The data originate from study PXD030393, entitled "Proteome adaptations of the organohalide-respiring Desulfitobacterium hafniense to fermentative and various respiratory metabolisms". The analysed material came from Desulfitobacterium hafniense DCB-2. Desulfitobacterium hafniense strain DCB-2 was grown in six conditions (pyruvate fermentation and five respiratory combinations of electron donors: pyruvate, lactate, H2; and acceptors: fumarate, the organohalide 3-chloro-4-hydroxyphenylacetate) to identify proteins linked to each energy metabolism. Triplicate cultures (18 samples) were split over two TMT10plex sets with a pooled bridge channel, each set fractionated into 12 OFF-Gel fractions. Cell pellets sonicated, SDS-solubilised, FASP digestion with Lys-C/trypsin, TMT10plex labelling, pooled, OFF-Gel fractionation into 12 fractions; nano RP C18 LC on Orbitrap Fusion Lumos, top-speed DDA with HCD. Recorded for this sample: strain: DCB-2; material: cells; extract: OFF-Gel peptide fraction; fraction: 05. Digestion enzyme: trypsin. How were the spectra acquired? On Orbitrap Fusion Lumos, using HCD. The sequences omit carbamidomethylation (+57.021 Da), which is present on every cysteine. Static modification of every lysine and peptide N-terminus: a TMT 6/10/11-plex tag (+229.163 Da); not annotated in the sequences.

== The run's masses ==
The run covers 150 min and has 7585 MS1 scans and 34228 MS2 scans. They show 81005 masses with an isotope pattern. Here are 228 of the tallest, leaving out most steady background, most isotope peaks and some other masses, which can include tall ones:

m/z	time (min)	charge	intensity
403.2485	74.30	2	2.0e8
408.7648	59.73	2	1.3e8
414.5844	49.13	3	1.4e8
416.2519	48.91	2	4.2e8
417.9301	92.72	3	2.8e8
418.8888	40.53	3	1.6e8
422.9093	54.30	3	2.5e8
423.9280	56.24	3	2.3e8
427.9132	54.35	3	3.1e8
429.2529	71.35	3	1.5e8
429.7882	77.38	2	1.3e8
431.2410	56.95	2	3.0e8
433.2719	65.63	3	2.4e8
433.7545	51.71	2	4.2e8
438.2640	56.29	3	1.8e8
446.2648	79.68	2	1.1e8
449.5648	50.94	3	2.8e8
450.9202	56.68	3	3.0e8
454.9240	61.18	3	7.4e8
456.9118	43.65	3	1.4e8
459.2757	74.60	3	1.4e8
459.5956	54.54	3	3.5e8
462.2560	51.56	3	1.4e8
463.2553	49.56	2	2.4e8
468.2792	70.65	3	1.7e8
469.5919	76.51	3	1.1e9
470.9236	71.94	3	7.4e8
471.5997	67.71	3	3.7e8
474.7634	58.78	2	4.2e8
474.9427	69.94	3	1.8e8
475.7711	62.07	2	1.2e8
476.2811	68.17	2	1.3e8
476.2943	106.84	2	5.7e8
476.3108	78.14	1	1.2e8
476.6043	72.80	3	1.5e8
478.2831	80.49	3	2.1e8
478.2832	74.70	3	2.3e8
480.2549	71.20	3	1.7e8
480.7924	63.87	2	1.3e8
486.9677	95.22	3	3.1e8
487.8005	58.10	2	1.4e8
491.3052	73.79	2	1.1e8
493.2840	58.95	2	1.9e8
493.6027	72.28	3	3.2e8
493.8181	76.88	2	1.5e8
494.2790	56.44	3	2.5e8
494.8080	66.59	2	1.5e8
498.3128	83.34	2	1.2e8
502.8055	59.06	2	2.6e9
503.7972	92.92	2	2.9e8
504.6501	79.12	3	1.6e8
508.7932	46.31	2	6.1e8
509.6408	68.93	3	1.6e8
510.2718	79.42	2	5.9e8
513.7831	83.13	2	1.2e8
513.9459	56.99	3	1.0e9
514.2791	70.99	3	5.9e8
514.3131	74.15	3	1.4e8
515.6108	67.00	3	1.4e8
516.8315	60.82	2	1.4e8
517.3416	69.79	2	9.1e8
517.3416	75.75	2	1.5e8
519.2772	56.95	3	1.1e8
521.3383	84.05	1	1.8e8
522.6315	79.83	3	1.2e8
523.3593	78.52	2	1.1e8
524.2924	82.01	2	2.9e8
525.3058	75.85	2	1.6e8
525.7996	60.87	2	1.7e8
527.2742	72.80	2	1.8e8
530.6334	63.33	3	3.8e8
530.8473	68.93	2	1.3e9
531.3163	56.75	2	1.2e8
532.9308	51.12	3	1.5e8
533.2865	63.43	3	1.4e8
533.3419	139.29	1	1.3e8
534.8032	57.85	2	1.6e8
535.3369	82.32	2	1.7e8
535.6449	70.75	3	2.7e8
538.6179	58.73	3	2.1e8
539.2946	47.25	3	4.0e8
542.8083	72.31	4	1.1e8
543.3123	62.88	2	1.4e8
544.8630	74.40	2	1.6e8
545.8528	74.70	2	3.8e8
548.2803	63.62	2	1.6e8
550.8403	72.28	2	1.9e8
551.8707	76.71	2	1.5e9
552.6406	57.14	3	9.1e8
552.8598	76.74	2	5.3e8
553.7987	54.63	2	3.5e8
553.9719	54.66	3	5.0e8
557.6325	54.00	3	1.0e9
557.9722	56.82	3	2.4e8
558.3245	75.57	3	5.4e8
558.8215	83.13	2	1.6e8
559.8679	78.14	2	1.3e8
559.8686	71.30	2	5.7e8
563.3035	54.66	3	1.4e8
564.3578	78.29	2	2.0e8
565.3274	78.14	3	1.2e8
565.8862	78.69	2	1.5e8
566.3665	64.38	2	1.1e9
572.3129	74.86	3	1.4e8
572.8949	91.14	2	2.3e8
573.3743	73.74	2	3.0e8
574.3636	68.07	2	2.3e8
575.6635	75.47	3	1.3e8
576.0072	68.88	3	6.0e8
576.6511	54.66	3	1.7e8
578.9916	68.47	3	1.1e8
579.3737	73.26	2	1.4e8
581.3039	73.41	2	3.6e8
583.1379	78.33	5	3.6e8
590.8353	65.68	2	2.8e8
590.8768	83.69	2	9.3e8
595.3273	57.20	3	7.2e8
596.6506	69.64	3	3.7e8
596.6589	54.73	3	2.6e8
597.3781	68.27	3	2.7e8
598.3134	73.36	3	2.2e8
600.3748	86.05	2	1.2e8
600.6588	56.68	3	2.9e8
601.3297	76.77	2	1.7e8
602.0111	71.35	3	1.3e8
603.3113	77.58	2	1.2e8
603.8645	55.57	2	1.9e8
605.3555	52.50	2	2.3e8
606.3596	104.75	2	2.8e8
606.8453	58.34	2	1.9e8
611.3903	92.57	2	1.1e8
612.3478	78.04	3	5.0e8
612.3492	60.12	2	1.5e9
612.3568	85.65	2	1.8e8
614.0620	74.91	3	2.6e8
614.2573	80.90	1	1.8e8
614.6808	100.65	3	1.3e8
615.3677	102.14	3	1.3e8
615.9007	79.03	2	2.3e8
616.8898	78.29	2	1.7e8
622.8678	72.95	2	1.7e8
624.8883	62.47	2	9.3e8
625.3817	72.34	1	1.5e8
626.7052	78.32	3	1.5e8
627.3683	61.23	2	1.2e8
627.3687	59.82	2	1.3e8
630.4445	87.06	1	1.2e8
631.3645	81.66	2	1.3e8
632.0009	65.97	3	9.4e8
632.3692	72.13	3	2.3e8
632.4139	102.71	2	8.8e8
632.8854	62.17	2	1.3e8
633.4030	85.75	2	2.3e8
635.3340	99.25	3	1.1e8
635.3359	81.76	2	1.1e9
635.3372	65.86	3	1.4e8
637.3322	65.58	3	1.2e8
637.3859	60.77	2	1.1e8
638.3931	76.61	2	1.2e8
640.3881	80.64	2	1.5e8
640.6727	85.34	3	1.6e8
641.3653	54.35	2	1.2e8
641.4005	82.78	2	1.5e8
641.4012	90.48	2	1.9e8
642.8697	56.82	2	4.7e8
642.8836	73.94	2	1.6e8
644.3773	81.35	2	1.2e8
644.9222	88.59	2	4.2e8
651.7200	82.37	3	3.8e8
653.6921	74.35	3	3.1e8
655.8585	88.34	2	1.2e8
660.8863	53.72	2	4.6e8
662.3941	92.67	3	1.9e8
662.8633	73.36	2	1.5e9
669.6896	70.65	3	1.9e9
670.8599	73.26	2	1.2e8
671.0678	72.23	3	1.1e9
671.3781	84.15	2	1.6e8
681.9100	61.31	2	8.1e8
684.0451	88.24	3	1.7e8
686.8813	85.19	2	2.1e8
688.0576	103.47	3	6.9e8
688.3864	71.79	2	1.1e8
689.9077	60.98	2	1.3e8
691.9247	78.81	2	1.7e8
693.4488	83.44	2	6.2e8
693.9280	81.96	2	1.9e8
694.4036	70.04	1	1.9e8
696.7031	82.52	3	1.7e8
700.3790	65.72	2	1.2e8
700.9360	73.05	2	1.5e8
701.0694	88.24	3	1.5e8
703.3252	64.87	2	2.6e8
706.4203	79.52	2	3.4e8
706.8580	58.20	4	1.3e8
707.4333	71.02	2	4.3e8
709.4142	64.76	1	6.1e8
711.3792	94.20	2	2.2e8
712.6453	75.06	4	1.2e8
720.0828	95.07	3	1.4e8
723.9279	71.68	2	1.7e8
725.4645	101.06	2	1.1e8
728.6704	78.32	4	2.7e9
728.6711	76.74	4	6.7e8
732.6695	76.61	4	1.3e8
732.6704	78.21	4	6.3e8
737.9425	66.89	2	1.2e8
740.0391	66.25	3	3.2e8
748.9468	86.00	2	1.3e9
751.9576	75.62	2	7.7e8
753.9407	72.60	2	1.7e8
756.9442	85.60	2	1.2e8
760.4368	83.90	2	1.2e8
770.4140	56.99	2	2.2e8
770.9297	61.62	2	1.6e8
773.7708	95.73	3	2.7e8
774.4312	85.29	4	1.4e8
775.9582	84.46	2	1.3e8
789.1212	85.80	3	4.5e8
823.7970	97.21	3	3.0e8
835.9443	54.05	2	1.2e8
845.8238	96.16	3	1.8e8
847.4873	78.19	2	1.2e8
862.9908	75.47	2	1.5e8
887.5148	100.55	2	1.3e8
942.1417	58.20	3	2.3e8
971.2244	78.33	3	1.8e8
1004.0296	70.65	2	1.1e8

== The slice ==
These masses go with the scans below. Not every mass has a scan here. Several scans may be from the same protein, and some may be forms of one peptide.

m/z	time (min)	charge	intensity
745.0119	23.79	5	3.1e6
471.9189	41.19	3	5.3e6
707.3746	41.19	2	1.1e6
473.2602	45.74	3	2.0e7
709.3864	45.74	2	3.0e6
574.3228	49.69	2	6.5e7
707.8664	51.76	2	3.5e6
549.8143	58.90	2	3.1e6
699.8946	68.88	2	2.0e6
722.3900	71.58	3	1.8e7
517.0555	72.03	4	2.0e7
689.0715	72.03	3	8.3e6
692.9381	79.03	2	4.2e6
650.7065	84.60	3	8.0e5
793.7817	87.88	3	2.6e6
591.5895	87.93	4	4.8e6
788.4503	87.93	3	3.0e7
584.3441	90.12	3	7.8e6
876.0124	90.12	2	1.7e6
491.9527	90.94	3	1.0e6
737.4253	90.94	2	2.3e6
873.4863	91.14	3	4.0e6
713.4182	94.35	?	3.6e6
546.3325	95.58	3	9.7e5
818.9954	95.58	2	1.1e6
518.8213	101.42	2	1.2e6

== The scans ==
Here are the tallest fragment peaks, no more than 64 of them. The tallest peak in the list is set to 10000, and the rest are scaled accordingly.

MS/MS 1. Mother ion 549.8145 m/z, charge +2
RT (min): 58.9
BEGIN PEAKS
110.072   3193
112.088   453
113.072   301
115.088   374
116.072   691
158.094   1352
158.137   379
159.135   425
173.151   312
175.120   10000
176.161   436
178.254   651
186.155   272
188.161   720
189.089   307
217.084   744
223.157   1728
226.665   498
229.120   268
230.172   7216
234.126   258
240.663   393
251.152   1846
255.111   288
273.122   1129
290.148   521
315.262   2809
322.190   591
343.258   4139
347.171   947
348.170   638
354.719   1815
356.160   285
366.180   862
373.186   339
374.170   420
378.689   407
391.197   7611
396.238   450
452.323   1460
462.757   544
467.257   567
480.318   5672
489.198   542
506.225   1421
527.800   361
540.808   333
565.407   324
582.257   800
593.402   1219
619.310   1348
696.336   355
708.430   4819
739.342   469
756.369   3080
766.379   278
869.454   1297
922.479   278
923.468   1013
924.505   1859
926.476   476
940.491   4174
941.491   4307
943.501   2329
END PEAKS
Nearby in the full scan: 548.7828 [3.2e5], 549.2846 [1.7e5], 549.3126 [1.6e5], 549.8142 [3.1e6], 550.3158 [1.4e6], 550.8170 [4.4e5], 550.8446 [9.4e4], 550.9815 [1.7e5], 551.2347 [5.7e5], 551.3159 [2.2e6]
Explained peaks: {"175.120": "y1 +R", "290.148": "y2 +D", "391.197": "y3 +T", "506.225": "y4 +D", "619.310": "y5 +I", "756.369": "y6 +H", "378.689": "y6^2", "343.258": "b1 +L", "480.318": "b2 +H", "593.402": "b3 +I", "708.430": "b4 +D", "354.719": "b4^2", "924.505": "b6 +TD", "462.757": "b6^2", "158.094": "y1-NH3", "273.122": "y2-NH3", "373.186": "y3-H2O", "374.170": "y3-NH3", "489.198": "y4-NH3", "739.342": "y6-NH3", "396.238": "b5-H2O^2", "315.262": "a1", "452.323": "a2", "565.407": "a3", "540.808": "precursor-H2O^2", "189.089": "internal-DT-CO", "217.084": "internal-DT", "223.157": "internal-HI-CO", "229.120": "internal-ID", "251.152": "internal-HI", "366.180": "internal-HID", "110.072": "immonium H", "112.088": "immonium R-NH3", "230.172": "intact tag"}
First choice: LHIDTDR, very strong
From: PEGA domain-containing protein (Dhaf_4294, B8FUM9)

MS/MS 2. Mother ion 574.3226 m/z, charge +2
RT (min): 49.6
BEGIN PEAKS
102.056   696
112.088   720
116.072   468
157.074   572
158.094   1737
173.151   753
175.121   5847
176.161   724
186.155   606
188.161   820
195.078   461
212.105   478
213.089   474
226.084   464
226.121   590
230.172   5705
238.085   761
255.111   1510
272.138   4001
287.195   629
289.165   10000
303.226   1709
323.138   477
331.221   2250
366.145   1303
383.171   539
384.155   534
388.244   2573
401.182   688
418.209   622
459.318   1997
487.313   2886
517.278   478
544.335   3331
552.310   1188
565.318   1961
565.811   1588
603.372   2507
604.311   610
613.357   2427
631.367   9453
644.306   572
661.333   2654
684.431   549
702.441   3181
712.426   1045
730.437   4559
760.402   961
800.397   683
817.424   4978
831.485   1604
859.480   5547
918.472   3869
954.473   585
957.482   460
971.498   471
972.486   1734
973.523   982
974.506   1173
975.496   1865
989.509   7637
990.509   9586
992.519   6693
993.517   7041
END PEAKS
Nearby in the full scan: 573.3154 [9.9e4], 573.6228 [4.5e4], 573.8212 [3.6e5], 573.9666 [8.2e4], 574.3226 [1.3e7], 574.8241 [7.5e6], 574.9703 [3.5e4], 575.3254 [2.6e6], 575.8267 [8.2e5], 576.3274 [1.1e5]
Explained peaks: {"175.121": "y1 +R", "289.165": "y2 +N", "418.209": "y3 +E", "517.278": "y4 +V", "604.311": "y5 +S", "661.333": "y6 +G", "760.402": "y7 +V", "817.424": "y8 +G", "331.221": "b1 +T", "388.244": "b2 +G", "487.313": "b3 +V", "544.335": "b4 +G", "631.367": "b5 +S", "730.437": "b6 +V", "859.480": "b7 +E", "973.523": "b8 +N", "158.094": "y1-NH3", "272.138": "y2-NH3", "401.182": "y3-NH3", "644.306": "y6-NH3", "800.397": "y8-NH3", "613.357": "b5-H2O", "712.426": "b6-H2O", "303.226": "a1", "459.318": "a3", "603.372": "a5", "702.441": "a6", "831.485": "a7", "565.318": "precursor-H2O^2", "565.811": "precursor-NH3^2", "102.056": "immonium E", "112.088": "immonium R-NH3", "230.172": "intact tag"}
First choice: TGVGSVENR, very strong
From: Preprotein translocase, YajC subunit (Dhaf_3621, B8FQV1)

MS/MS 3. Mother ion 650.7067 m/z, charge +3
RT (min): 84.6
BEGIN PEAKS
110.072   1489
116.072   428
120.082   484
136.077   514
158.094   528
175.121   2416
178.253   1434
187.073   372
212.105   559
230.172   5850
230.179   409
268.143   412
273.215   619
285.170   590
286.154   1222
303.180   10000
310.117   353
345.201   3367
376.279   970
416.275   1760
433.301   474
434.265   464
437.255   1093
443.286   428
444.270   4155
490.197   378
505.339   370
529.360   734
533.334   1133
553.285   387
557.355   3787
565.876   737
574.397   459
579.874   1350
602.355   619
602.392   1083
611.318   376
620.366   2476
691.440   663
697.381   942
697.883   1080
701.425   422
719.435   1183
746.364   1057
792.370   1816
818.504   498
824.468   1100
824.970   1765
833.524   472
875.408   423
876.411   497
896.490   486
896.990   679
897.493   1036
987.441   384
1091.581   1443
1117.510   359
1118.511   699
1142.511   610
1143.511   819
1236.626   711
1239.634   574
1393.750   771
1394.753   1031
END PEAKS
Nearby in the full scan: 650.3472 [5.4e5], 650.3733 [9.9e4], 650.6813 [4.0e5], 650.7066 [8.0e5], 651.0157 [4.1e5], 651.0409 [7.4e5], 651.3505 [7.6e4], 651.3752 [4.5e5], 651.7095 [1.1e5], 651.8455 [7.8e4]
Explained peaks: {"175.121": "y1 +R", "303.180": "y2 +Q", "792.370": "y6", "1393.750": "y9 +PFK", "697.381": "y9^2", "345.201": "b1 +D", "444.270": "b2 +V", "557.355": "b3 +I", "579.874": "b6^2 +PFK", "824.468": "b10^2", "158.094": "y1-NH3", "285.170": "y2-H2O", "286.154": "y2-NH3", "416.275": "a2", "529.360": "a3", "212.105": "internal-PN", "490.197": "internal-PNYD", "505.339": "internal-FK", "602.392": "internal-PFK", "120.082": "immonium F", "136.077": "immonium Y", "230.172": "intact tag", "697.883": "y9^2 13C", "824.970": "b10^2 13C", "1394.753": "y9 13C"}
First choice: DVIPFKPNYDQR, very strong
From: DNA topoisomerase (ATP-hydrolyzing) (Dhaf_2677, B8FW91)

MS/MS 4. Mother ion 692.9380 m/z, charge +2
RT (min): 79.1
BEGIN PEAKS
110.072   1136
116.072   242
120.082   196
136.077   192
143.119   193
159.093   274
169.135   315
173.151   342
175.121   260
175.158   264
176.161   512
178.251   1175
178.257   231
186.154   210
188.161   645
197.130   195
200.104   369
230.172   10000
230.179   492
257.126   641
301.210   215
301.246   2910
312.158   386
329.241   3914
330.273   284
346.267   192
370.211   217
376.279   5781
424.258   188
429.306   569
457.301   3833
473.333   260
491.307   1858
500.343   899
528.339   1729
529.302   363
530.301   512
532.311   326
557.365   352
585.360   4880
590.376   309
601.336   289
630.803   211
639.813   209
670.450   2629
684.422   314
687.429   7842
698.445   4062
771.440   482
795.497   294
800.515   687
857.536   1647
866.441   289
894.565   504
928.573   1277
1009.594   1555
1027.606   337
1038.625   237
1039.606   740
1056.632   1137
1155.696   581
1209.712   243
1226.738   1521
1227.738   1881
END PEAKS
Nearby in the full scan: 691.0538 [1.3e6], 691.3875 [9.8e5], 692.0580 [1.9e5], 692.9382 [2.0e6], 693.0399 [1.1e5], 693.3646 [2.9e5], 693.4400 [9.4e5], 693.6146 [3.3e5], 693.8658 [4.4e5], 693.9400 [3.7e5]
Explained peaks: {"376.279": "y1 +K", "491.307": "y2 +D", "590.376": "y3 +V", "687.429": "y4 +P", "800.515": "y5 +L", "857.536": "y6 +G", "928.573": "y7 +A", "1056.632": "y8 +Q", "329.241": "b1 +V", "457.301": "b2 +Q", "528.339": "b3 +A", "585.360": "b4 +G", "698.445": "b5 +L", "795.497": "b6 +P", "894.565": "b7 +V", "1009.594": "b8 +D", "1038.625": "y8-H2O", "1039.606": "y8-NH3", "301.246": "a1", "429.306": "a2", "500.343": "a3", "557.365": "a4", "670.450": "a5", "684.422": "precursor-NH3^2", "169.135": "internal-PV-CO", "197.130": "internal-PV", "200.104": "internal-QA", "257.126": "internal-QAG", "312.158": "internal-PVD", "370.211": "internal-QAGL", "230.172": "intact tag"}
First choice: VQAGLPVDK, very strong
From: non-specific serine/threonine protein kinase (Dhaf_3844, B8FS72)

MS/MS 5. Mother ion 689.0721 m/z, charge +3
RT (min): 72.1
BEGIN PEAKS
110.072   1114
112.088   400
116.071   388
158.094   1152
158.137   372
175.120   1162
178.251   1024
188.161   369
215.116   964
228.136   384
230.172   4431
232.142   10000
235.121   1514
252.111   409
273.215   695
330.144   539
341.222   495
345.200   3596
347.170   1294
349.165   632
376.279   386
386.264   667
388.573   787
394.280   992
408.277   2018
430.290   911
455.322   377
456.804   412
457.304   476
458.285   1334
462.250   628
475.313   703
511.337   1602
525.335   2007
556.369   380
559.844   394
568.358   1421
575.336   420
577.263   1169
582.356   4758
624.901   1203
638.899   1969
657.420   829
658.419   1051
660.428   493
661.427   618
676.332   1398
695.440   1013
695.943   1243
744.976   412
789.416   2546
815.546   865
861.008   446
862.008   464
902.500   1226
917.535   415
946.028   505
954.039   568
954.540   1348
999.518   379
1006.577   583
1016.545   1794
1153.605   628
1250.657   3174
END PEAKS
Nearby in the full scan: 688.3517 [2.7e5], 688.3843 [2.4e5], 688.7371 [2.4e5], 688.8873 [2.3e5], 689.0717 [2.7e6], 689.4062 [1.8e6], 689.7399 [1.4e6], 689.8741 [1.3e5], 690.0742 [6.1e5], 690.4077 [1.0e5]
Explained peaks: {"175.120": "y1 +R", "232.142": "y2 +G", "347.170": "y3 +D", "577.263": "y5 +TE", "676.332": "y6 +V", "789.416": "y7 +L", "902.500": "y8 +I", "1016.545": "y9 +N", "1153.605": "y10 +H", "1250.657": "y11 +P", "861.008": "y13^2 +IK", "345.200": "b1 +D", "458.285": "b2 +I", "815.546": "b3 +K", "408.277": "b3^2", "456.804": "b4^2 +P", "525.335": "b5^2 +H", "582.356": "b6^2 +N", "638.899": "b7^2 +I", "695.440": "b8^2 +L", "744.976": "b9^2 +V", "917.535": "b12^2 +TED", "158.094": "y1-NH3", "215.116": "y2-NH3", "330.144": "y3-NH3", "999.518": "y9-NH3", "430.290": "a2", "228.136": "internal-NI", "235.121": "internal-PH", "252.111": "internal-HN", "341.222": "internal-NIL", "349.165": "internal-PHN", "455.322": "internal-KP", "462.250": "internal-PHNI", "575.336": "internal-PHNIL", "110.072": "immonium H", "112.088": "immonium R-NH3", "230.172": "intact tag", "457.304": "b4^2 13C", "695.943": "b8^2 13C"}
First choice: DIKPHNILVTEDGR, very strong
From: non-specific serine/threonine protein kinase (Dhaf_3844, B8FS72)

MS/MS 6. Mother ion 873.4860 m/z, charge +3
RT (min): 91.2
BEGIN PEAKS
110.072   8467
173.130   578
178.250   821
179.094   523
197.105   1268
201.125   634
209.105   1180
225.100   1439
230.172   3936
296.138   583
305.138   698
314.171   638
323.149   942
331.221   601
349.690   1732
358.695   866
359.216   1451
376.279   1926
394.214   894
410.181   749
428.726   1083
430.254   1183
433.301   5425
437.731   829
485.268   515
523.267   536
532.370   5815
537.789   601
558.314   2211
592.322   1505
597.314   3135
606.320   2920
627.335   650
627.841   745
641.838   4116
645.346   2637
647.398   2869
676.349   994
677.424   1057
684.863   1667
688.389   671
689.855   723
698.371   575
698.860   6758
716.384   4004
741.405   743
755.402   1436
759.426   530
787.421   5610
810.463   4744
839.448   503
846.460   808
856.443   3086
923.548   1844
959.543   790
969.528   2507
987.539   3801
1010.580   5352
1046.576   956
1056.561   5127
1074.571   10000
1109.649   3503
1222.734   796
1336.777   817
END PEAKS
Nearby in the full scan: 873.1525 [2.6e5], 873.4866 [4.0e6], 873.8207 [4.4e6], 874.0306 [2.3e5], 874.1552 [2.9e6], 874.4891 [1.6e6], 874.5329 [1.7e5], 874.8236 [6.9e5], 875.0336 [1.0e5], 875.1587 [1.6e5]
Explained peaks: {"376.279": "y1 +K", "433.301": "y2 +G", "532.370": "y3 +V", "647.398": "y4 +D", "810.463": "y5 +Y", "923.548": "y6 +I", "1010.580": "y7 +S", "1109.649": "y8 +V", "1222.734": "y9 +I", "1336.777": "y10 +N", "359.216": "b1 +E", "430.254": "b2 +A", "558.314": "b3 +Q", "645.346": "b4 +S", "716.384": "b5 +A", "787.421": "b6 +A", "987.539": "b8 +SL", "1074.571": "b9 +S", "606.320": "b10^2 +H", "641.838": "b11^2 +A", "698.860": "b12^2 +N", "755.402": "b13^2 +I", "627.335": "b4-H2O", "698.371": "b5-H2O", "856.443": "b7-H2O", "969.528": "b8-H2O", "1056.561": "b9-H2O", "597.314": "b10-H2O^2", "689.855": "b12-H2O^2", "839.448": "b15-H2O^2", "331.221": "a1", "688.389": "a5", "759.426": "a6", "959.543": "a8", "1046.576": "a9", "173.130": "internal-SL-CO", "197.105": "internal-SH-CO", "201.125": "internal-SL", "209.105": "internal-HA", "225.100": "internal-SH", "296.138": "internal-SHA", "323.149": "internal-HAN", "410.181": "internal-SHAN", "110.072": "immonium H", "230.172": "intact tag"}
First choice: EAQSAASLSHANIVSIYDVGK, very strong
From: non-specific serine/threonine protein kinase (Dhaf_3844, B8FS72)

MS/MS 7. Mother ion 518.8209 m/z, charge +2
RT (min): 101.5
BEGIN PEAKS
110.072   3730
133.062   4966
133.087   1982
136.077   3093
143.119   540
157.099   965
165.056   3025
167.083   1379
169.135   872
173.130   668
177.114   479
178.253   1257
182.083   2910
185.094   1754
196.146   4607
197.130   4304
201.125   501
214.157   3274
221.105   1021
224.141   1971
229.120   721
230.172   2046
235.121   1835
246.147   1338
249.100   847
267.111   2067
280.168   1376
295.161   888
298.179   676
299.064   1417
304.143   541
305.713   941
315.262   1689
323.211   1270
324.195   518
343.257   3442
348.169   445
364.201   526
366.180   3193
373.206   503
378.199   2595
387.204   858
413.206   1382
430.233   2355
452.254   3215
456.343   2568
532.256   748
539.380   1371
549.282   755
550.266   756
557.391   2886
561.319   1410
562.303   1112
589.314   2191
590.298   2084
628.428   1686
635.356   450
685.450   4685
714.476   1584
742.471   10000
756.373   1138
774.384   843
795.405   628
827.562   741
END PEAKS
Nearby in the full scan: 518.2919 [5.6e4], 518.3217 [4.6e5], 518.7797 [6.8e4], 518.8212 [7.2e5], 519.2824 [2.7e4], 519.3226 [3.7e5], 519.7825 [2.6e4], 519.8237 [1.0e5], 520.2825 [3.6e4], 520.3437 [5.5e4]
Explained peaks: {"182.083": "y1 +Y", "343.257": "b1 +I", "456.343": "b2 +I", "557.391": "b3 +T", "628.428": "b4 +A", "685.450": "b5 +G", "742.471": "b6 +G", "539.380": "b3-H2O", "315.262": "a1", "714.476": "a6", "136.077": "immonium Y", "230.172": "intact tag"}
First choice: IITAGGIY, very strong
From: Preprotein translocase, YajC subunit (Dhaf_3621, B8FQV1)

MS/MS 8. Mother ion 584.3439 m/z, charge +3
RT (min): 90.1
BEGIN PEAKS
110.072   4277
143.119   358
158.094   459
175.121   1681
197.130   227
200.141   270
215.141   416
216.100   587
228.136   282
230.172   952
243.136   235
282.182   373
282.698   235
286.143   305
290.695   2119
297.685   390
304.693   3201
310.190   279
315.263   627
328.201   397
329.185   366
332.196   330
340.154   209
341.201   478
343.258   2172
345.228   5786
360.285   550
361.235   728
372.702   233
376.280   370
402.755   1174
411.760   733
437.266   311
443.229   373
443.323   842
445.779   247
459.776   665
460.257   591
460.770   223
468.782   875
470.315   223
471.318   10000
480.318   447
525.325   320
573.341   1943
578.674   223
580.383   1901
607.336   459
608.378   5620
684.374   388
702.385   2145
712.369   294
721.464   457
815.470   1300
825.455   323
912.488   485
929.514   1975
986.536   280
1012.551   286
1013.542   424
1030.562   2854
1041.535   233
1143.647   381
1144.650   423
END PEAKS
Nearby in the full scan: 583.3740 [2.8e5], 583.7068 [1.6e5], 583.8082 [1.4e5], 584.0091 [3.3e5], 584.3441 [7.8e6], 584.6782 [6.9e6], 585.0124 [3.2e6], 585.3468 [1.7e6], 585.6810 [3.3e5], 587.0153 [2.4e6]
Explained peaks: {"175.121": "y1 +R", "345.228": "y3 +GI", "460.257": "y4 +D", "573.341": "y5 +L", "702.385": "y6 +E", "815.470": "y7 +L", "929.514": "y8 +N", "1030.562": "y9 +T", "1143.647": "y10 +L", "343.258": "b1 +L", "471.318": "b2 +Q", "608.378": "b3 +H", "304.693": "b3^2", "721.464": "b4 +L", "361.235": "b4^2", "411.760": "b5^2 +T", "468.782": "b6^2 +N", "525.325": "b7^2 +L", "158.094": "y1-NH3", "328.201": "y3-NH3", "443.229": "y4-NH3", "684.374": "y6-H2O", "912.488": "y8-NH3", "1012.551": "y9-H2O", "1013.542": "y9-NH3", "402.755": "b5-H2O^2", "459.776": "b6-H2O^2", "315.263": "a1", "443.323": "a2", "580.383": "a3", "578.674": "precursor-NH3^3", "197.130": "internal-LT-H2O", "200.141": "internal-NL-CO", "215.141": "internal-LT", "216.100": "internal-TN", "228.136": "internal-NL", "243.136": "internal-LE", "286.143": "internal-LDG", "329.185": "internal-LTN", "110.072": "immonium H", "230.172": "intact tag", "1144.650": "y10 13C"}
First choice: LQHLTNLELDGIR, very strong
From: DNA topoisomerase (ATP-hydrolyzing) (Dhaf_2677, B8FW91)

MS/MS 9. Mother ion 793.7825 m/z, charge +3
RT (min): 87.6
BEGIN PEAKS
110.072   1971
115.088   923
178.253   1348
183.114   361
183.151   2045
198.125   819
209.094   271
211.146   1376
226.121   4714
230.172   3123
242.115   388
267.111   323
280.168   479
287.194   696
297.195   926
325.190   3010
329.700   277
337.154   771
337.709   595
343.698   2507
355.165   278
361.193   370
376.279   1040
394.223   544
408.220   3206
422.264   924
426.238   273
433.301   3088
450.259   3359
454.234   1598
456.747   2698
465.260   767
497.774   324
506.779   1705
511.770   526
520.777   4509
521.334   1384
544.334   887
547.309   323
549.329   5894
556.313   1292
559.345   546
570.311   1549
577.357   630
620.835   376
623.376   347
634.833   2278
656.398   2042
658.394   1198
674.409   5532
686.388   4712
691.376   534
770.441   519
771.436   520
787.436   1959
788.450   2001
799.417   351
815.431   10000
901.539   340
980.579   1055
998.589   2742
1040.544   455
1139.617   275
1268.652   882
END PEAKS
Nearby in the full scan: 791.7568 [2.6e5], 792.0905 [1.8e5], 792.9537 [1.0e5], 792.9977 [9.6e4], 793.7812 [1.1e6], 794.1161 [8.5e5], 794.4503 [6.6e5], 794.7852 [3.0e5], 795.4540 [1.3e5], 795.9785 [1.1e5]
Explained peaks: {"376.279": "y1 +K", "433.301": "y2 +G", "674.409": "y4 +P(+15.99)Q", "337.709": "y4^2", "788.450": "y5 +N", "901.539": "y6 +L", "998.589": "y7 +P", "287.194": "b1 +G", "450.259": "b2 +Y", "549.329": "b3 +V", "686.388": "b4 +H", "343.698": "b4^2", "815.431": "b5 +E", "408.220": "b5^2", "456.747": "b6^2 +P", "1040.544": "b7 +Q", "520.777": "b7^2", "1139.617": "b8 +V", "570.311": "b8^2", "1268.652": "b9 +E", "634.833": "b9^2", "691.376": "b10^2 +L", "544.334": "y3-NH3", "656.398": "y4-H2O", "511.770": "b7-H2O^2", "787.436": "b12-H2O^2", "422.264": "a2", "521.334": "a3", "658.394": "a4", "183.151": "internal-LP-CO", "198.125": "internal-PQ-CO", "211.146": "internal-LP", "226.121": "internal-PQ", "242.115": "internal-P(+15.99)Q", "267.111": "internal-HE", "325.190": "internal-PQV", "337.154": "internal-EPQ-H2O", "355.165": "internal-EPQ", "454.234": "internal-EPQV", "110.072": "immonium H", "230.172": "intact tag"}
First choice: GYVHEPQVELPLNP(+15.99)QGK, weak
From: 33 kDa chaperonin (hslO, B8FS68), if the peptide is right

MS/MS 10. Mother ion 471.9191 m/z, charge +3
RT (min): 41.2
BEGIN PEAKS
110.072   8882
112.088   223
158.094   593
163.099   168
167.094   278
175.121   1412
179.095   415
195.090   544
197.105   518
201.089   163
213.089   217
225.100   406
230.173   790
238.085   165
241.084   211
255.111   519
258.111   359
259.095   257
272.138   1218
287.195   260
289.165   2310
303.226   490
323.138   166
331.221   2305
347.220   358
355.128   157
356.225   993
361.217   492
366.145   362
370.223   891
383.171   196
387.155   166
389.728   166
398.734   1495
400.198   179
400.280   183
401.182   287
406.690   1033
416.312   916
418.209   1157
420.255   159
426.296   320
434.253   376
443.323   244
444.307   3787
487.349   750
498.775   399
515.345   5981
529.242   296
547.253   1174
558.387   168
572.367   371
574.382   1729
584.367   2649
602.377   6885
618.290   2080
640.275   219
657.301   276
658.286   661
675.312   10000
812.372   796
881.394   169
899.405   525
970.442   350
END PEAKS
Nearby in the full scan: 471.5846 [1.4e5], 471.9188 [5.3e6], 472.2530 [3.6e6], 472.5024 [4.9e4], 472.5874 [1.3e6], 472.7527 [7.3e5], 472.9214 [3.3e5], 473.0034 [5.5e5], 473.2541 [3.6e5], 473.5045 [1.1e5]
Explained peaks: {"175.121": "y1 +R", "289.165": "y2 +N", "418.209": "y3 +E", "547.253": "y4 +E", "618.290": "y5 +A", "675.312": "y6 +G", "812.372": "y7 +H", "406.690": "y7^2", "899.405": "y8 +S", "970.442": "y9 +A", "331.221": "b1 +T", "444.307": "b2 +I", "515.345": "b3 +A", "602.377": "b4 +S", "370.223": "b5^2 +H", "398.734": "b6^2 +G", "434.253": "b7^2 +A", "498.775": "b8^2 +E", "158.094": "y1-NH3", "272.138": "y2-NH3", "400.198": "y3-H2O", "401.182": "y3-NH3", "529.242": "y4-H2O", "657.301": "y6-H2O", "658.286": "y6-NH3", "881.394": "y8-H2O", "426.296": "b2-H2O", "584.367": "b4-H2O", "361.217": "b5-H2O^2", "389.728": "b6-H2O^2", "303.226": "a1", "416.312": "a2", "487.349": "a3", "574.382": "a4", "167.094": "internal-HG-CO", "195.090": "internal-HG", "197.105": "internal-SH-CO", "201.089": "internal-AE", "225.100": "internal-SH", "241.084": "internal-EE-H2O", "258.111": "internal-GAE", "259.095": "internal-EE", "387.155": "internal-GAEE", "110.072": "immonium H", "112.088": "immonium R-NH3", "230.173": "intact tag"}
First choice: TIASHGAEENR, very strong
From: PEGA domain-containing protein (Dhaf_4294, B8FUM9)

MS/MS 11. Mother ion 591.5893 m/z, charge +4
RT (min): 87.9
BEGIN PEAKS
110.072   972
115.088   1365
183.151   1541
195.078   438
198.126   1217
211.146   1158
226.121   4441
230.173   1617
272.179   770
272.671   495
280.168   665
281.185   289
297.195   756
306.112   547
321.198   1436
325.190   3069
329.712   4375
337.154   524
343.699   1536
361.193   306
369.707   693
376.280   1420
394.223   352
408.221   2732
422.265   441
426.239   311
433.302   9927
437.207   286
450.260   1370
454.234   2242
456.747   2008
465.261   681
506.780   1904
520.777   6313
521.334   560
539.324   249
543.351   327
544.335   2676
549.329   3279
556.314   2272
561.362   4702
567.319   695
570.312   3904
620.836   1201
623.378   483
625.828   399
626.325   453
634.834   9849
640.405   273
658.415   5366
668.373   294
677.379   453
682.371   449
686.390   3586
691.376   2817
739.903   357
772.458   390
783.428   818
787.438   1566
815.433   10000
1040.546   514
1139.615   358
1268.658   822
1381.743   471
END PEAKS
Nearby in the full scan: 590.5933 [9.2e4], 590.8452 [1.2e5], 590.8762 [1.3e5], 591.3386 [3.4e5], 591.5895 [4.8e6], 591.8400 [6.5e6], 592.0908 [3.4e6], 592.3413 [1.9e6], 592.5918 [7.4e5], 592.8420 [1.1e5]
Explained peaks: {"376.280": "y1 +K", "433.302": "y2 +G", "561.362": "y3 +Q", "281.185": "y3^2", "658.415": "y4 +P", "329.712": "y4^2", "772.458": "y5 +N", "450.260": "b2 +GY", "549.329": "b3 +V", "686.390": "b4 +H", "343.699": "b4^2", "815.433": "b5 +E", "408.221": "b5^2", "456.747": "b6^2 +P", "1040.546": "b7 +Q", "520.777": "b7^2", "1139.615": "b8 +V", "570.312": "b8^2", "1268.658": "b9 +E", "634.834": "b9^2", "1381.743": "b10 +L", "691.376": "b10^2", "739.903": "b11^2 +P", "543.351": "y3-H2O", "544.335": "y3-NH3", "272.671": "y3-NH3^2", "640.405": "y4-H2O", "321.198": "y4-NH3^2", "668.373": "b4-H2O", "625.828": "b9-H2O^2", "626.325": "b9-NH3^2", "682.371": "b10-H2O^2", "787.438": "b12-H2O^2", "422.265": "a2", "521.334": "a3", "183.151": "internal-LP-CO", "198.126": "internal-PQ-CO", "211.146": "internal-LP", "226.121": "internal-PQ", "325.190": "internal-PQV", "454.234": "internal-EPQV", "567.319": "internal-PQVEL", "110.072": "immonium H", "230.173": "intact tag"}
First choice: GYVHEPQVELPLNPQGK, very strong
From: 33 kDa chaperonin (hslO, B8FS68)

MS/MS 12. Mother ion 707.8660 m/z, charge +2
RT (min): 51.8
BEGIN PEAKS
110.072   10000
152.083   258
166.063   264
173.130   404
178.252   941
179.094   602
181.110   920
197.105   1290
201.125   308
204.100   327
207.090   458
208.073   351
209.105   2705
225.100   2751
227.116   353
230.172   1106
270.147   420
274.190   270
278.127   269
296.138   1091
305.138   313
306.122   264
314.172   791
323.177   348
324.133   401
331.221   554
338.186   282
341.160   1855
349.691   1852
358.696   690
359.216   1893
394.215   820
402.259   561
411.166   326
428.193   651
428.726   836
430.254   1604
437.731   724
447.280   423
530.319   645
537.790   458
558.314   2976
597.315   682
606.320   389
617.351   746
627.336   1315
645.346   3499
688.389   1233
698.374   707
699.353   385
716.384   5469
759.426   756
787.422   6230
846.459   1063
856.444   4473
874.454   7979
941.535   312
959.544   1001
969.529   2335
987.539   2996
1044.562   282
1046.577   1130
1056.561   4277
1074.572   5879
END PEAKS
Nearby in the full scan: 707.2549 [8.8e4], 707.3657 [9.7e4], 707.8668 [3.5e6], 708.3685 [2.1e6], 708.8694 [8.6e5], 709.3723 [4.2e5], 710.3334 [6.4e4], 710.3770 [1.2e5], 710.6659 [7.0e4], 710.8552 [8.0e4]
Compared with scan 6, this peptide measures about 1203.72 Da lighter. The peaks in common include that scan's b2, b3, b4, b5, b6, b8, b9 and b10^2.
Explained peaks: {"204.100": "y2 +AN", "341.160": "y3 +H", "428.193": "y4 +S", "699.353": "y7 +ASL", "359.216": "b1 +E", "430.254": "b2 +A", "558.314": "b3 +Q", "645.346": "b4 +S", "716.384": "b5 +A", "787.422": "b6 +A", "874.454": "b7 +S", "987.539": "b8 +L", "1074.572": "b9 +S", "606.320": "b10^2 +H", "324.133": "y3-NH3", "411.166": "y4-NH3", "627.336": "b4-H2O", "698.374": "b5-H2O", "856.444": "b7-H2O", "969.529": "b8-H2O", "1056.561": "b9-H2O", "597.315": "b10-H2O^2", "331.221": "a1", "402.259": "a2", "530.319": "a3", "617.351": "a4", "688.389": "a5", "759.426": "a6", "846.459": "a7", "959.544": "a8", "1046.577": "a9", "173.130": "internal-SL-CO", "181.110": "internal-HA-CO", "197.105": "internal-SH-CO", "201.125": "internal-SL", "207.090": "internal-SH-H2O", "209.105": "internal-HA", "225.100": "internal-SH", "278.127": "internal-SHA-H2O", "296.138": "internal-SHA", "338.186": "internal-LSH", "110.072": "immonium H", "230.172": "intact tag"}
First choice: EAQSAASLSHAN, very strong
From: non-specific serine/threonine protein kinase (Dhaf_3844, B8FS72)

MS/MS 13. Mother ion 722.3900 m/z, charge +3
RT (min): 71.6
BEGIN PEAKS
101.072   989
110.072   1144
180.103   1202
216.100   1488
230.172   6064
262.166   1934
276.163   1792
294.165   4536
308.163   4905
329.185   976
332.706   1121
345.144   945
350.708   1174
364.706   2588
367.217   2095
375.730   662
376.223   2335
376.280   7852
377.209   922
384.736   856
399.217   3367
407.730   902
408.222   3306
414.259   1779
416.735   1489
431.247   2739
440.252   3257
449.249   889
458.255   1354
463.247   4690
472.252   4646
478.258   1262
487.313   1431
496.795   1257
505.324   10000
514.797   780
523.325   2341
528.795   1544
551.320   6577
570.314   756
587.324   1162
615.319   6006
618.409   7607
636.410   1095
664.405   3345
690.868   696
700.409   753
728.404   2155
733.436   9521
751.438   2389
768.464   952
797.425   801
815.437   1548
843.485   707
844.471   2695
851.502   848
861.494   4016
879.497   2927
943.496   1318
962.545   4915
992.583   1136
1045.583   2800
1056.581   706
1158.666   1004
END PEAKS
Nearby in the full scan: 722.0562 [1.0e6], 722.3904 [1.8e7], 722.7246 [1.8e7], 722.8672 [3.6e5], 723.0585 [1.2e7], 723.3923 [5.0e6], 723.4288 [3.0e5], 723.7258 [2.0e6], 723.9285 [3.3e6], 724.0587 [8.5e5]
Explained peaks: {"376.280": "y1 +K", "505.324": "y2 +E", "618.409": "y3 +I", "733.436": "y4 +D", "861.494": "y5 +Q", "431.247": "y5^2", "962.545": "y6 +T", "377.209": "b1 +M(+15.99)", "478.258": "b2 +T", "615.319": "b3 +H", "308.163": "b3^2", "728.404": "b4 +L", "364.706": "b4^2", "815.437": "b5 +S", "408.222": "b5^2", "943.496": "b6 +Q", "472.252": "b6^2", "1056.581": "b7 +L", "528.795": "b7^2", "487.313": "y2-H2O", "843.485": "y5-H2O", "844.471": "y5-NH3", "1045.583": "y7-CH4SO", "1158.666": "y8-CH4SO", "414.259": "b2-CH4SO", "551.320": "b3-CH4SO", "664.405": "b4-CH4SO", "751.438": "b5-CH4SO", "797.425": "b5-H2O", "399.217": "b5-H2O^2", "879.497": "b6-CH4SO", "463.247": "b6-H2O^2", "992.583": "b7-CH4SO", "587.324": "a3", "700.409": "a4", "216.100": "internal-SQ", "329.185": "internal-LSQ", "345.144": "internal-TQD", "101.072": "immonium Q", "110.072": "immonium H", "230.172": "intact tag"}
First choice: M(+15.99)THLSQLM(+15.99)TQDIEK, very strong
From: DNA topoisomerase (ATP-hydrolyzing) (Dhaf_2677, B8FW91)

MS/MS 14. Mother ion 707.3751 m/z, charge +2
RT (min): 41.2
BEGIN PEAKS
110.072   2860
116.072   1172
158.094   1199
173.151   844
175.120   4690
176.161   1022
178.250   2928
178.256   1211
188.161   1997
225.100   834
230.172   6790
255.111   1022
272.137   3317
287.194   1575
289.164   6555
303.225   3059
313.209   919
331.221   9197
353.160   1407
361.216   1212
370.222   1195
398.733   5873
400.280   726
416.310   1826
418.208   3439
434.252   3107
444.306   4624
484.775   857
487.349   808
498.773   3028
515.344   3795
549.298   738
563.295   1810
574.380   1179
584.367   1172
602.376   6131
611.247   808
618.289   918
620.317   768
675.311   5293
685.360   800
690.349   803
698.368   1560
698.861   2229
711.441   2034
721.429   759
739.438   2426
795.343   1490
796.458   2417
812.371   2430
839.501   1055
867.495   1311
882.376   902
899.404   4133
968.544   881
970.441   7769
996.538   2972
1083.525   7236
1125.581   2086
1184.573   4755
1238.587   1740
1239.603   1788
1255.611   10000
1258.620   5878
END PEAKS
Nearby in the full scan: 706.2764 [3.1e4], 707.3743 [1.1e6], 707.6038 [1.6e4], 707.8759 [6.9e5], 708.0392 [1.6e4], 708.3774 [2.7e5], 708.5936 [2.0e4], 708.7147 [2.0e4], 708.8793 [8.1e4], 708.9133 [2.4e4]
The same neutral mass as scan 10, at another charge and at about the same time. Recurring here: that scan's y1, y2, y3, y5, y6, y7, y8 and y9.
Explained peaks: {"175.120": "y1 +R", "289.164": "y2 +N", "418.208": "y3 +E", "618.289": "y5 +AE", "675.311": "y6 +G", "812.371": "y7 +H", "899.404": "y8 +S", "970.441": "y9 +A", "1083.525": "y10 +I", "331.221": "b1 +T", "444.306": "b2 +I", "515.344": "b3 +A", "602.376": "b4 +S", "739.438": "b5 +H", "370.222": "b5^2", "796.458": "b6 +G", "398.733": "b6^2", "867.495": "b7 +A", "434.252": "b7^2", "996.538": "b8 +E", "498.773": "b8^2", "1125.581": "b9 +E", "563.295": "b9^2", "620.317": "b10^2 +N", "158.094": "y1-NH3", "272.137": "y2-NH3", "795.343": "y7-NH3", "882.376": "y8-NH3", "584.367": "b4-H2O", "721.429": "b5-H2O", "361.216": "b5-H2O^2", "303.225": "a1", "416.310": "a2", "487.349": "a3", "574.380": "a4", "711.441": "a5", "839.501": "a7", "968.544": "a8", "698.368": "precursor-H2O^2", "698.861": "precursor-NH3^2", "225.100": "internal-SH", "353.160": "internal-ASHG", "110.072": "immonium H", "230.172": "intact tag"}
First choice: TIASHGAEENR, very strong
From: PEGA domain-containing protein (Dhaf_4294, B8FUM9)

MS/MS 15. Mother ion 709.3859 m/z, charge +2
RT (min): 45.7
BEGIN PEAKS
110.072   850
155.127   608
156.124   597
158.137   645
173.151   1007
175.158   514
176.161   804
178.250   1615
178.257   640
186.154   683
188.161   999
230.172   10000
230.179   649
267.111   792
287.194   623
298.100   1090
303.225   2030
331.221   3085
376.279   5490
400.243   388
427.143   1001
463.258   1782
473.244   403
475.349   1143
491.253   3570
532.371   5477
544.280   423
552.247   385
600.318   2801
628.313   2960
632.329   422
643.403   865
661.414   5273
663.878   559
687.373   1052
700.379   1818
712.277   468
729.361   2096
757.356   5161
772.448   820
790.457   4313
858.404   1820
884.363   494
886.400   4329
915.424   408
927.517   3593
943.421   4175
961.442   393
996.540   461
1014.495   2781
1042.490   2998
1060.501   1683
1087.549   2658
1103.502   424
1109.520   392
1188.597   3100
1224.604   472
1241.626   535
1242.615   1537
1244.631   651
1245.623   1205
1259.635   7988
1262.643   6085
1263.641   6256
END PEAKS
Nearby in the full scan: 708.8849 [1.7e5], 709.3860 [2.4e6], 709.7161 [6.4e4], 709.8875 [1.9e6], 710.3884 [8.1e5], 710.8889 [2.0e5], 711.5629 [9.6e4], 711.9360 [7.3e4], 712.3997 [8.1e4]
Explained peaks: {"376.279": "y1 +K", "475.349": "y2 +V", "532.371": "y3 +G", "661.414": "y4 +E", "790.457": "y5 +E", "927.517": "y6 +H", "1087.549": "y7 +C", "544.280": "y7^2", "331.221": "b1 +T", "491.253": "b2 +C", "628.313": "b3 +H", "757.356": "b4 +E", "886.400": "b5 +E", "943.421": "b6 +G", "1042.490": "b7 +V", "643.403": "y4-H2O", "772.448": "y5-H2O", "473.244": "b2-H2O", "303.225": "a1", "463.258": "a2", "600.318": "a3", "729.361": "a4", "858.404": "a5", "915.424": "a6", "1014.495": "a7", "700.379": "precursor-H2O^2", "267.111": "internal-HE", "298.100": "internal-CH", "427.143": "internal-CHE", "110.072": "immonium H", "230.172": "intact tag"}
First choice: TCHEEGVK, very strong
From: Oxidoreductase domain protein (Dhaf_4503, B8FWK6)

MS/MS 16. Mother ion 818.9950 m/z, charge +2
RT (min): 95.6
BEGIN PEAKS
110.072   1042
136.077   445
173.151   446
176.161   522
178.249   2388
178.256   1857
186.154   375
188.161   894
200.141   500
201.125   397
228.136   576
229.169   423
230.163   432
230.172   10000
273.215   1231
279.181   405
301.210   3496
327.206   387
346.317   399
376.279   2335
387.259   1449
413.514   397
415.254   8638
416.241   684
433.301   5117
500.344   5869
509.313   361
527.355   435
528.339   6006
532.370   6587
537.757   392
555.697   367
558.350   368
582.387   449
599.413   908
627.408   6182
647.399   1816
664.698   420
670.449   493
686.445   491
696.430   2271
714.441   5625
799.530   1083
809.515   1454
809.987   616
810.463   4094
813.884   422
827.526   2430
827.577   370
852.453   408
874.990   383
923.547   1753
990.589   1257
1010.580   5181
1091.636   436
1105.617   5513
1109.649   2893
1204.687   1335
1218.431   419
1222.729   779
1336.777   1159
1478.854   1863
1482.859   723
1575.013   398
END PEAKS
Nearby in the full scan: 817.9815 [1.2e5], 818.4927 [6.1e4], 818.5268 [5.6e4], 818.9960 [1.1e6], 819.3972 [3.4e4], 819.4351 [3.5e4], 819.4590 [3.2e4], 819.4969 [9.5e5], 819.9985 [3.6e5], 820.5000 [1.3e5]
Compared with scan 6, this peptide measures about 981.46 Da lighter. Shared peaks include scan 6's y3, y4, y5, y6, y7, y8, y9 and y10.
Explained peaks: {"376.279": "y1 +K", "433.301": "y2 +G", "532.370": "y3 +V", "647.399": "y4 +D", "810.463": "y5 +Y", "923.547": "y6 +I", "1010.580": "y7 +S", "1109.649": "y8 +V", "1222.729": "y9 +I", "1336.777": "y10 +N", "301.210": "b1 +A", "415.254": "b2 +N", "528.339": "b3 +I", "627.408": "b4 +V", "714.441": "b5 +S", "827.526": "b6 +I", "990.589": "b7 +Y", "1105.617": "b8 +D", "1204.687": "b9 +V", "1091.636": "y8-H2O", "696.430": "b5-H2O", "809.515": "b6-H2O", "273.215": "a1", "387.259": "a2", "500.344": "a3", "599.413": "a4", "686.445": "a5", "799.530": "a6", "809.987": "precursor-H2O^2", "200.141": "internal-NI-CO", "201.125": "internal-SI", "228.136": "internal-NI", "327.206": "internal-NIV", "136.077": "immonium Y", "230.172": "intact tag"}
First choice: ANIVSIYDVGK, very strong
From: non-specific serine/threonine protein kinase (Dhaf_3844, B8FS72)

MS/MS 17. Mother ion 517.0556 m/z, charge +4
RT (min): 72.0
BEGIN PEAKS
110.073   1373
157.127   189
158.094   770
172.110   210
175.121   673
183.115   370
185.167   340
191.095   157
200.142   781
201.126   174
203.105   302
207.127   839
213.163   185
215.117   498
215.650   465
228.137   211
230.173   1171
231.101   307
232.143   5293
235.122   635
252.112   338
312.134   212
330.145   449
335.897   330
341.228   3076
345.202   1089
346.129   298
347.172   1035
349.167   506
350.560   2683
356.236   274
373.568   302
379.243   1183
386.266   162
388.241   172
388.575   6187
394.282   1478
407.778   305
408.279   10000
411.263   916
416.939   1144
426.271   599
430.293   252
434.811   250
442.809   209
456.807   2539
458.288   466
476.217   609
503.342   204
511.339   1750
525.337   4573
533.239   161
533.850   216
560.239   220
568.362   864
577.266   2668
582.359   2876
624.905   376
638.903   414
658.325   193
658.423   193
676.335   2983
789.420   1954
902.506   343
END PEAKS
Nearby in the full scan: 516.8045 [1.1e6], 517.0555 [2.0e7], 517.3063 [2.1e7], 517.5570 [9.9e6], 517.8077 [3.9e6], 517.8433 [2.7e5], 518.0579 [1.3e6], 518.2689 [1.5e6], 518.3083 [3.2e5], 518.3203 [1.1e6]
Same neutral mass as scan 5, in a different charge state and at about the same time. The peaks in common include scan 5's b7^2, y1, y2, y3, y5, y6, y7 and y8.
Explained peaks: {"175.121": "y1 +R", "232.143": "y2 +G", "347.172": "y3 +D", "476.217": "y4 +E", "577.266": "y5 +T", "676.335": "y6 +V", "789.420": "y7 +L", "902.506": "y8 +I", "345.202": "b1 +D", "458.288": "b2 +I", "408.279": "b3^2 +K", "456.807": "b4^2 +P", "525.337": "b5^2 +H", "350.560": "b5^3", "582.359": "b6^2 +N", "388.575": "b6^3", "638.903": "b7^2 +I", "426.271": "b7^3", "158.094": "y1-NH3", "215.117": "y2-NH3", "330.145": "y3-NH3", "560.239": "y5-NH3", "658.325": "y6-H2O", "430.293": "a2", "183.115": "internal-VT-H2O", "185.167": "internal-LV-CO", "200.142": "internal-NI-CO", "201.126": "internal-VT", "203.105": "internal-TE-CO", "207.127": "internal-PH-CO", "213.163": "internal-LV", "228.137": "internal-NI", "231.101": "internal-TE", "235.122": "internal-PH", "252.112": "internal-HN", "346.129": "internal-TED", "349.167": "internal-PHN", "110.073": "immonium H", "230.173": "intact tag"}
First choice: DIKPHNILVTEDGR, very strong
From: non-specific serine/threonine protein kinase (Dhaf_3844, B8FS72)

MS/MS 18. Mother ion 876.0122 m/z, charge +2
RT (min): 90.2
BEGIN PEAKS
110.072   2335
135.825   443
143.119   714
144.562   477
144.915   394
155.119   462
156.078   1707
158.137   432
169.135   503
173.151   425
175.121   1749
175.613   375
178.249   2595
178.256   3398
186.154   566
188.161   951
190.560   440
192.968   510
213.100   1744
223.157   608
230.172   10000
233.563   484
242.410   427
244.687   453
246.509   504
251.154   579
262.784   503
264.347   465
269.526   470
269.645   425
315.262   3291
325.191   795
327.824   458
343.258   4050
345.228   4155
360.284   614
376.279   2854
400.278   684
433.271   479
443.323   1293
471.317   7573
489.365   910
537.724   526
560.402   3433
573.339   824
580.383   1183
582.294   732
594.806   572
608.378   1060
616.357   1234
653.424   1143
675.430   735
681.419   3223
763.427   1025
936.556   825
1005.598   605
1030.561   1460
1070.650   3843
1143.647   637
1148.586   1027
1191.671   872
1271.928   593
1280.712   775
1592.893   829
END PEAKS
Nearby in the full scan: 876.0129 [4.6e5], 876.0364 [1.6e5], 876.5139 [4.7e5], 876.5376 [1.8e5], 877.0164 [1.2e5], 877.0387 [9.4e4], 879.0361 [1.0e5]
Same neutral mass as scan 8, at another charge and at about the same time. Recurring here: that scan's b1, b2, b3, y1, y3, y5, y9 and y10.
Explained peaks: {"175.121": "y1 +R", "345.228": "y3 +GI", "573.339": "y5 +LD", "1030.561": "y9", "1143.647": "y10 +L", "1280.712": "y11 +H", "343.258": "b1 +L", "471.317": "b2 +Q", "608.378": "b3 +H", "936.556": "b6 +LTN", "315.262": "a1", "443.323": "a2", "580.383": "a3", "110.072": "immonium H", "230.172": "intact tag"}
First choice: LQHLTNLELDGIR, very strong
From: DNA topoisomerase (ATP-hydrolyzing) (Dhaf_2677, B8FW91)

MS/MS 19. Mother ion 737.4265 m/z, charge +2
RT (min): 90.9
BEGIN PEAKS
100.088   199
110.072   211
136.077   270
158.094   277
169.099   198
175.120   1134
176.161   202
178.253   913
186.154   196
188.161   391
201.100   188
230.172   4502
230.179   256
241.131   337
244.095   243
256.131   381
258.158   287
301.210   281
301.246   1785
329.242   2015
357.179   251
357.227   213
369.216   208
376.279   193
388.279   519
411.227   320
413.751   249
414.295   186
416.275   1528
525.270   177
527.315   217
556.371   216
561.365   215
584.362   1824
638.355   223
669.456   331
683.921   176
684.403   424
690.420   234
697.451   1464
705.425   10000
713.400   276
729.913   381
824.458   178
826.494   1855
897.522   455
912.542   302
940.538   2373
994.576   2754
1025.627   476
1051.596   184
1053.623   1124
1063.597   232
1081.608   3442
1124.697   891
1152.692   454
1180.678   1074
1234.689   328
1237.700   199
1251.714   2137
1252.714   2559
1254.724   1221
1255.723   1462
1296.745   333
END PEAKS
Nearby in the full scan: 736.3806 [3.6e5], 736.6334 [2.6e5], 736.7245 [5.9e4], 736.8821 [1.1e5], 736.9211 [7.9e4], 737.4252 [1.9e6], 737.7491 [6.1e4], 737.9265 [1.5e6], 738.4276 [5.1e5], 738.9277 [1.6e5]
Explained peaks: {"175.120": "y1 +R", "329.242": "b1 +V", "416.275": "b2 +S", "584.362": "b4 +PA", "697.451": "b5 +L", "826.494": "b6 +E", "940.538": "b7 +N", "1053.623": "b8 +L", "1152.692": "b9 +V", "158.094": "y1-NH3", "258.158": "y2-CH4SO", "357.227": "y3-CH4SO", "713.400": "y6-CH4SO", "897.522": "y8-CH4SO", "994.576": "y9-CH4SO", "1081.608": "y10-CH4SO", "301.246": "a1", "388.279": "a2", "556.371": "a4", "669.456": "a5", "912.542": "a7", "1025.627": "a8", "1124.697": "a9", "705.425": "precursor-CH4SO^2", "256.131": "internal-SPA", "357.179": "internal-LEN", "369.216": "internal-SPAL", "411.227": "internal-PALE", "525.270": "internal-PALEN", "638.355": "internal-PALENL", "230.172": "intact tag"}
First choice: VSPALENLVM(+15.99)R, very strong
From: non-specific serine/threonine protein kinase (Dhaf_3844, B8FS72)

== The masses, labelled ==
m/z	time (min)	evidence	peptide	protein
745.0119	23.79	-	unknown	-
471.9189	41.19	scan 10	TIASHGAEENR	PEGA domain-containing protein (B8FUM9)
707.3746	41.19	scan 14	TIASHGAEENR	PEGA domain-containing protein (B8FUM9)
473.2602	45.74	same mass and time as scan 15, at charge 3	TCHEEGVK	Oxidoreductase domain protein (B8FWK6)
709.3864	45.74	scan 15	TCHEEGVK	Oxidoreductase domain protein (B8FWK6)
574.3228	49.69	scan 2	TGVGSVENR	Preprotein translocase, YajC subunit (B8FQV1)
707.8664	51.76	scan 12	EAQSAASLSHAN	non-specific serine/threonine protein kinase (B8FS72)
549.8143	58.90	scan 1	LHIDTDR	PEGA domain-containing protein (B8FUM9)
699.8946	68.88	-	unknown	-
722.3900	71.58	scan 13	M(+15.99)THLSQLM(+15.99)TQDIEK	DNA topoisomerase (ATP-hydrolyzing) (B8FW91)
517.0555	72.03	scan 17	DIKPHNILVTEDGR	non-specific serine/threonine protein kinase (B8FS72)
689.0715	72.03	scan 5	DIKPHNILVTEDGR	non-specific serine/threonine protein kinase (B8FS72)
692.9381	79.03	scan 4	VQAGLPVDK	non-specific serine/threonine protein kinase (B8FS72)
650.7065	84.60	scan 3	DVIPFKPNYDQR	DNA topoisomerase (ATP-hydrolyzing) (B8FW91)
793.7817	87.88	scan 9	GYVHEPQVELPLNP(+15.99)QGK (uncertain)	hslO, if the peptide is right
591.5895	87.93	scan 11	GYVHEPQVELPLNPQGK	hslO
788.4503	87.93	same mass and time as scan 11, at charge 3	GYVHEPQVELPLNPQGK	hslO
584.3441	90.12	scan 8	LQHLTNLELDGIR	DNA topoisomerase (ATP-hydrolyzing) (B8FW91)
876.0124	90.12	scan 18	LQHLTNLELDGIR	DNA topoisomerase (ATP-hydrolyzing) (B8FW91)
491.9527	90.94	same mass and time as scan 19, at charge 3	VSPALENLVM(+15.99)R	non-specific serine/threonine protein kinase (B8FS72)
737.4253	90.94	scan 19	VSPALENLVM(+15.99)R	non-specific serine/threonine protein kinase (B8FS72)
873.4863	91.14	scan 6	EAQSAASLSHANIVSIYDVGK	non-specific serine/threonine protein kinase (B8FS72)
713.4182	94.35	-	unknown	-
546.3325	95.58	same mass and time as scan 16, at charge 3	ANIVSIYDVGK	non-specific serine/threonine protein kinase (B8FS72)
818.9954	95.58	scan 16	ANIVSIYDVGK	non-specific serine/threonine protein kinase (B8FS72)
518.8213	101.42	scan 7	IITAGGIY	Preprotein translocase, YajC subunit (B8FQV1)

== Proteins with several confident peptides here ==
- Scans 1, 10 and 14: 2 peptides of PEGA domain-containing protein (Dhaf_4294, B8FUM9). These scans cover residues 90-96 and 292-302 of its 376 residues.
- Scans 2 and 7: 2 peptides of Preprotein translocase, YajC subunit (Dhaf_3621, B8FQV1). These scans cover residues 47-54 and 80-88 of its 118 residues.
- Scans 3, 8, 13 and 18: 3 peptides of DNA topoisomerase (ATP-hydrolyzing) (Dhaf_2677, B8FW91). These scans cover residues 127-152 and 429-441 of its 808 residues.
- Scans 4, 5, 6, 12, 16, 17 and 19: 6 peptides of non-specific serine/threonine protein kinase (Dhaf_3844, B8FS72). These scans cover residues 57-77, 132-145, 235-245 and 268-276 of its 579 residues.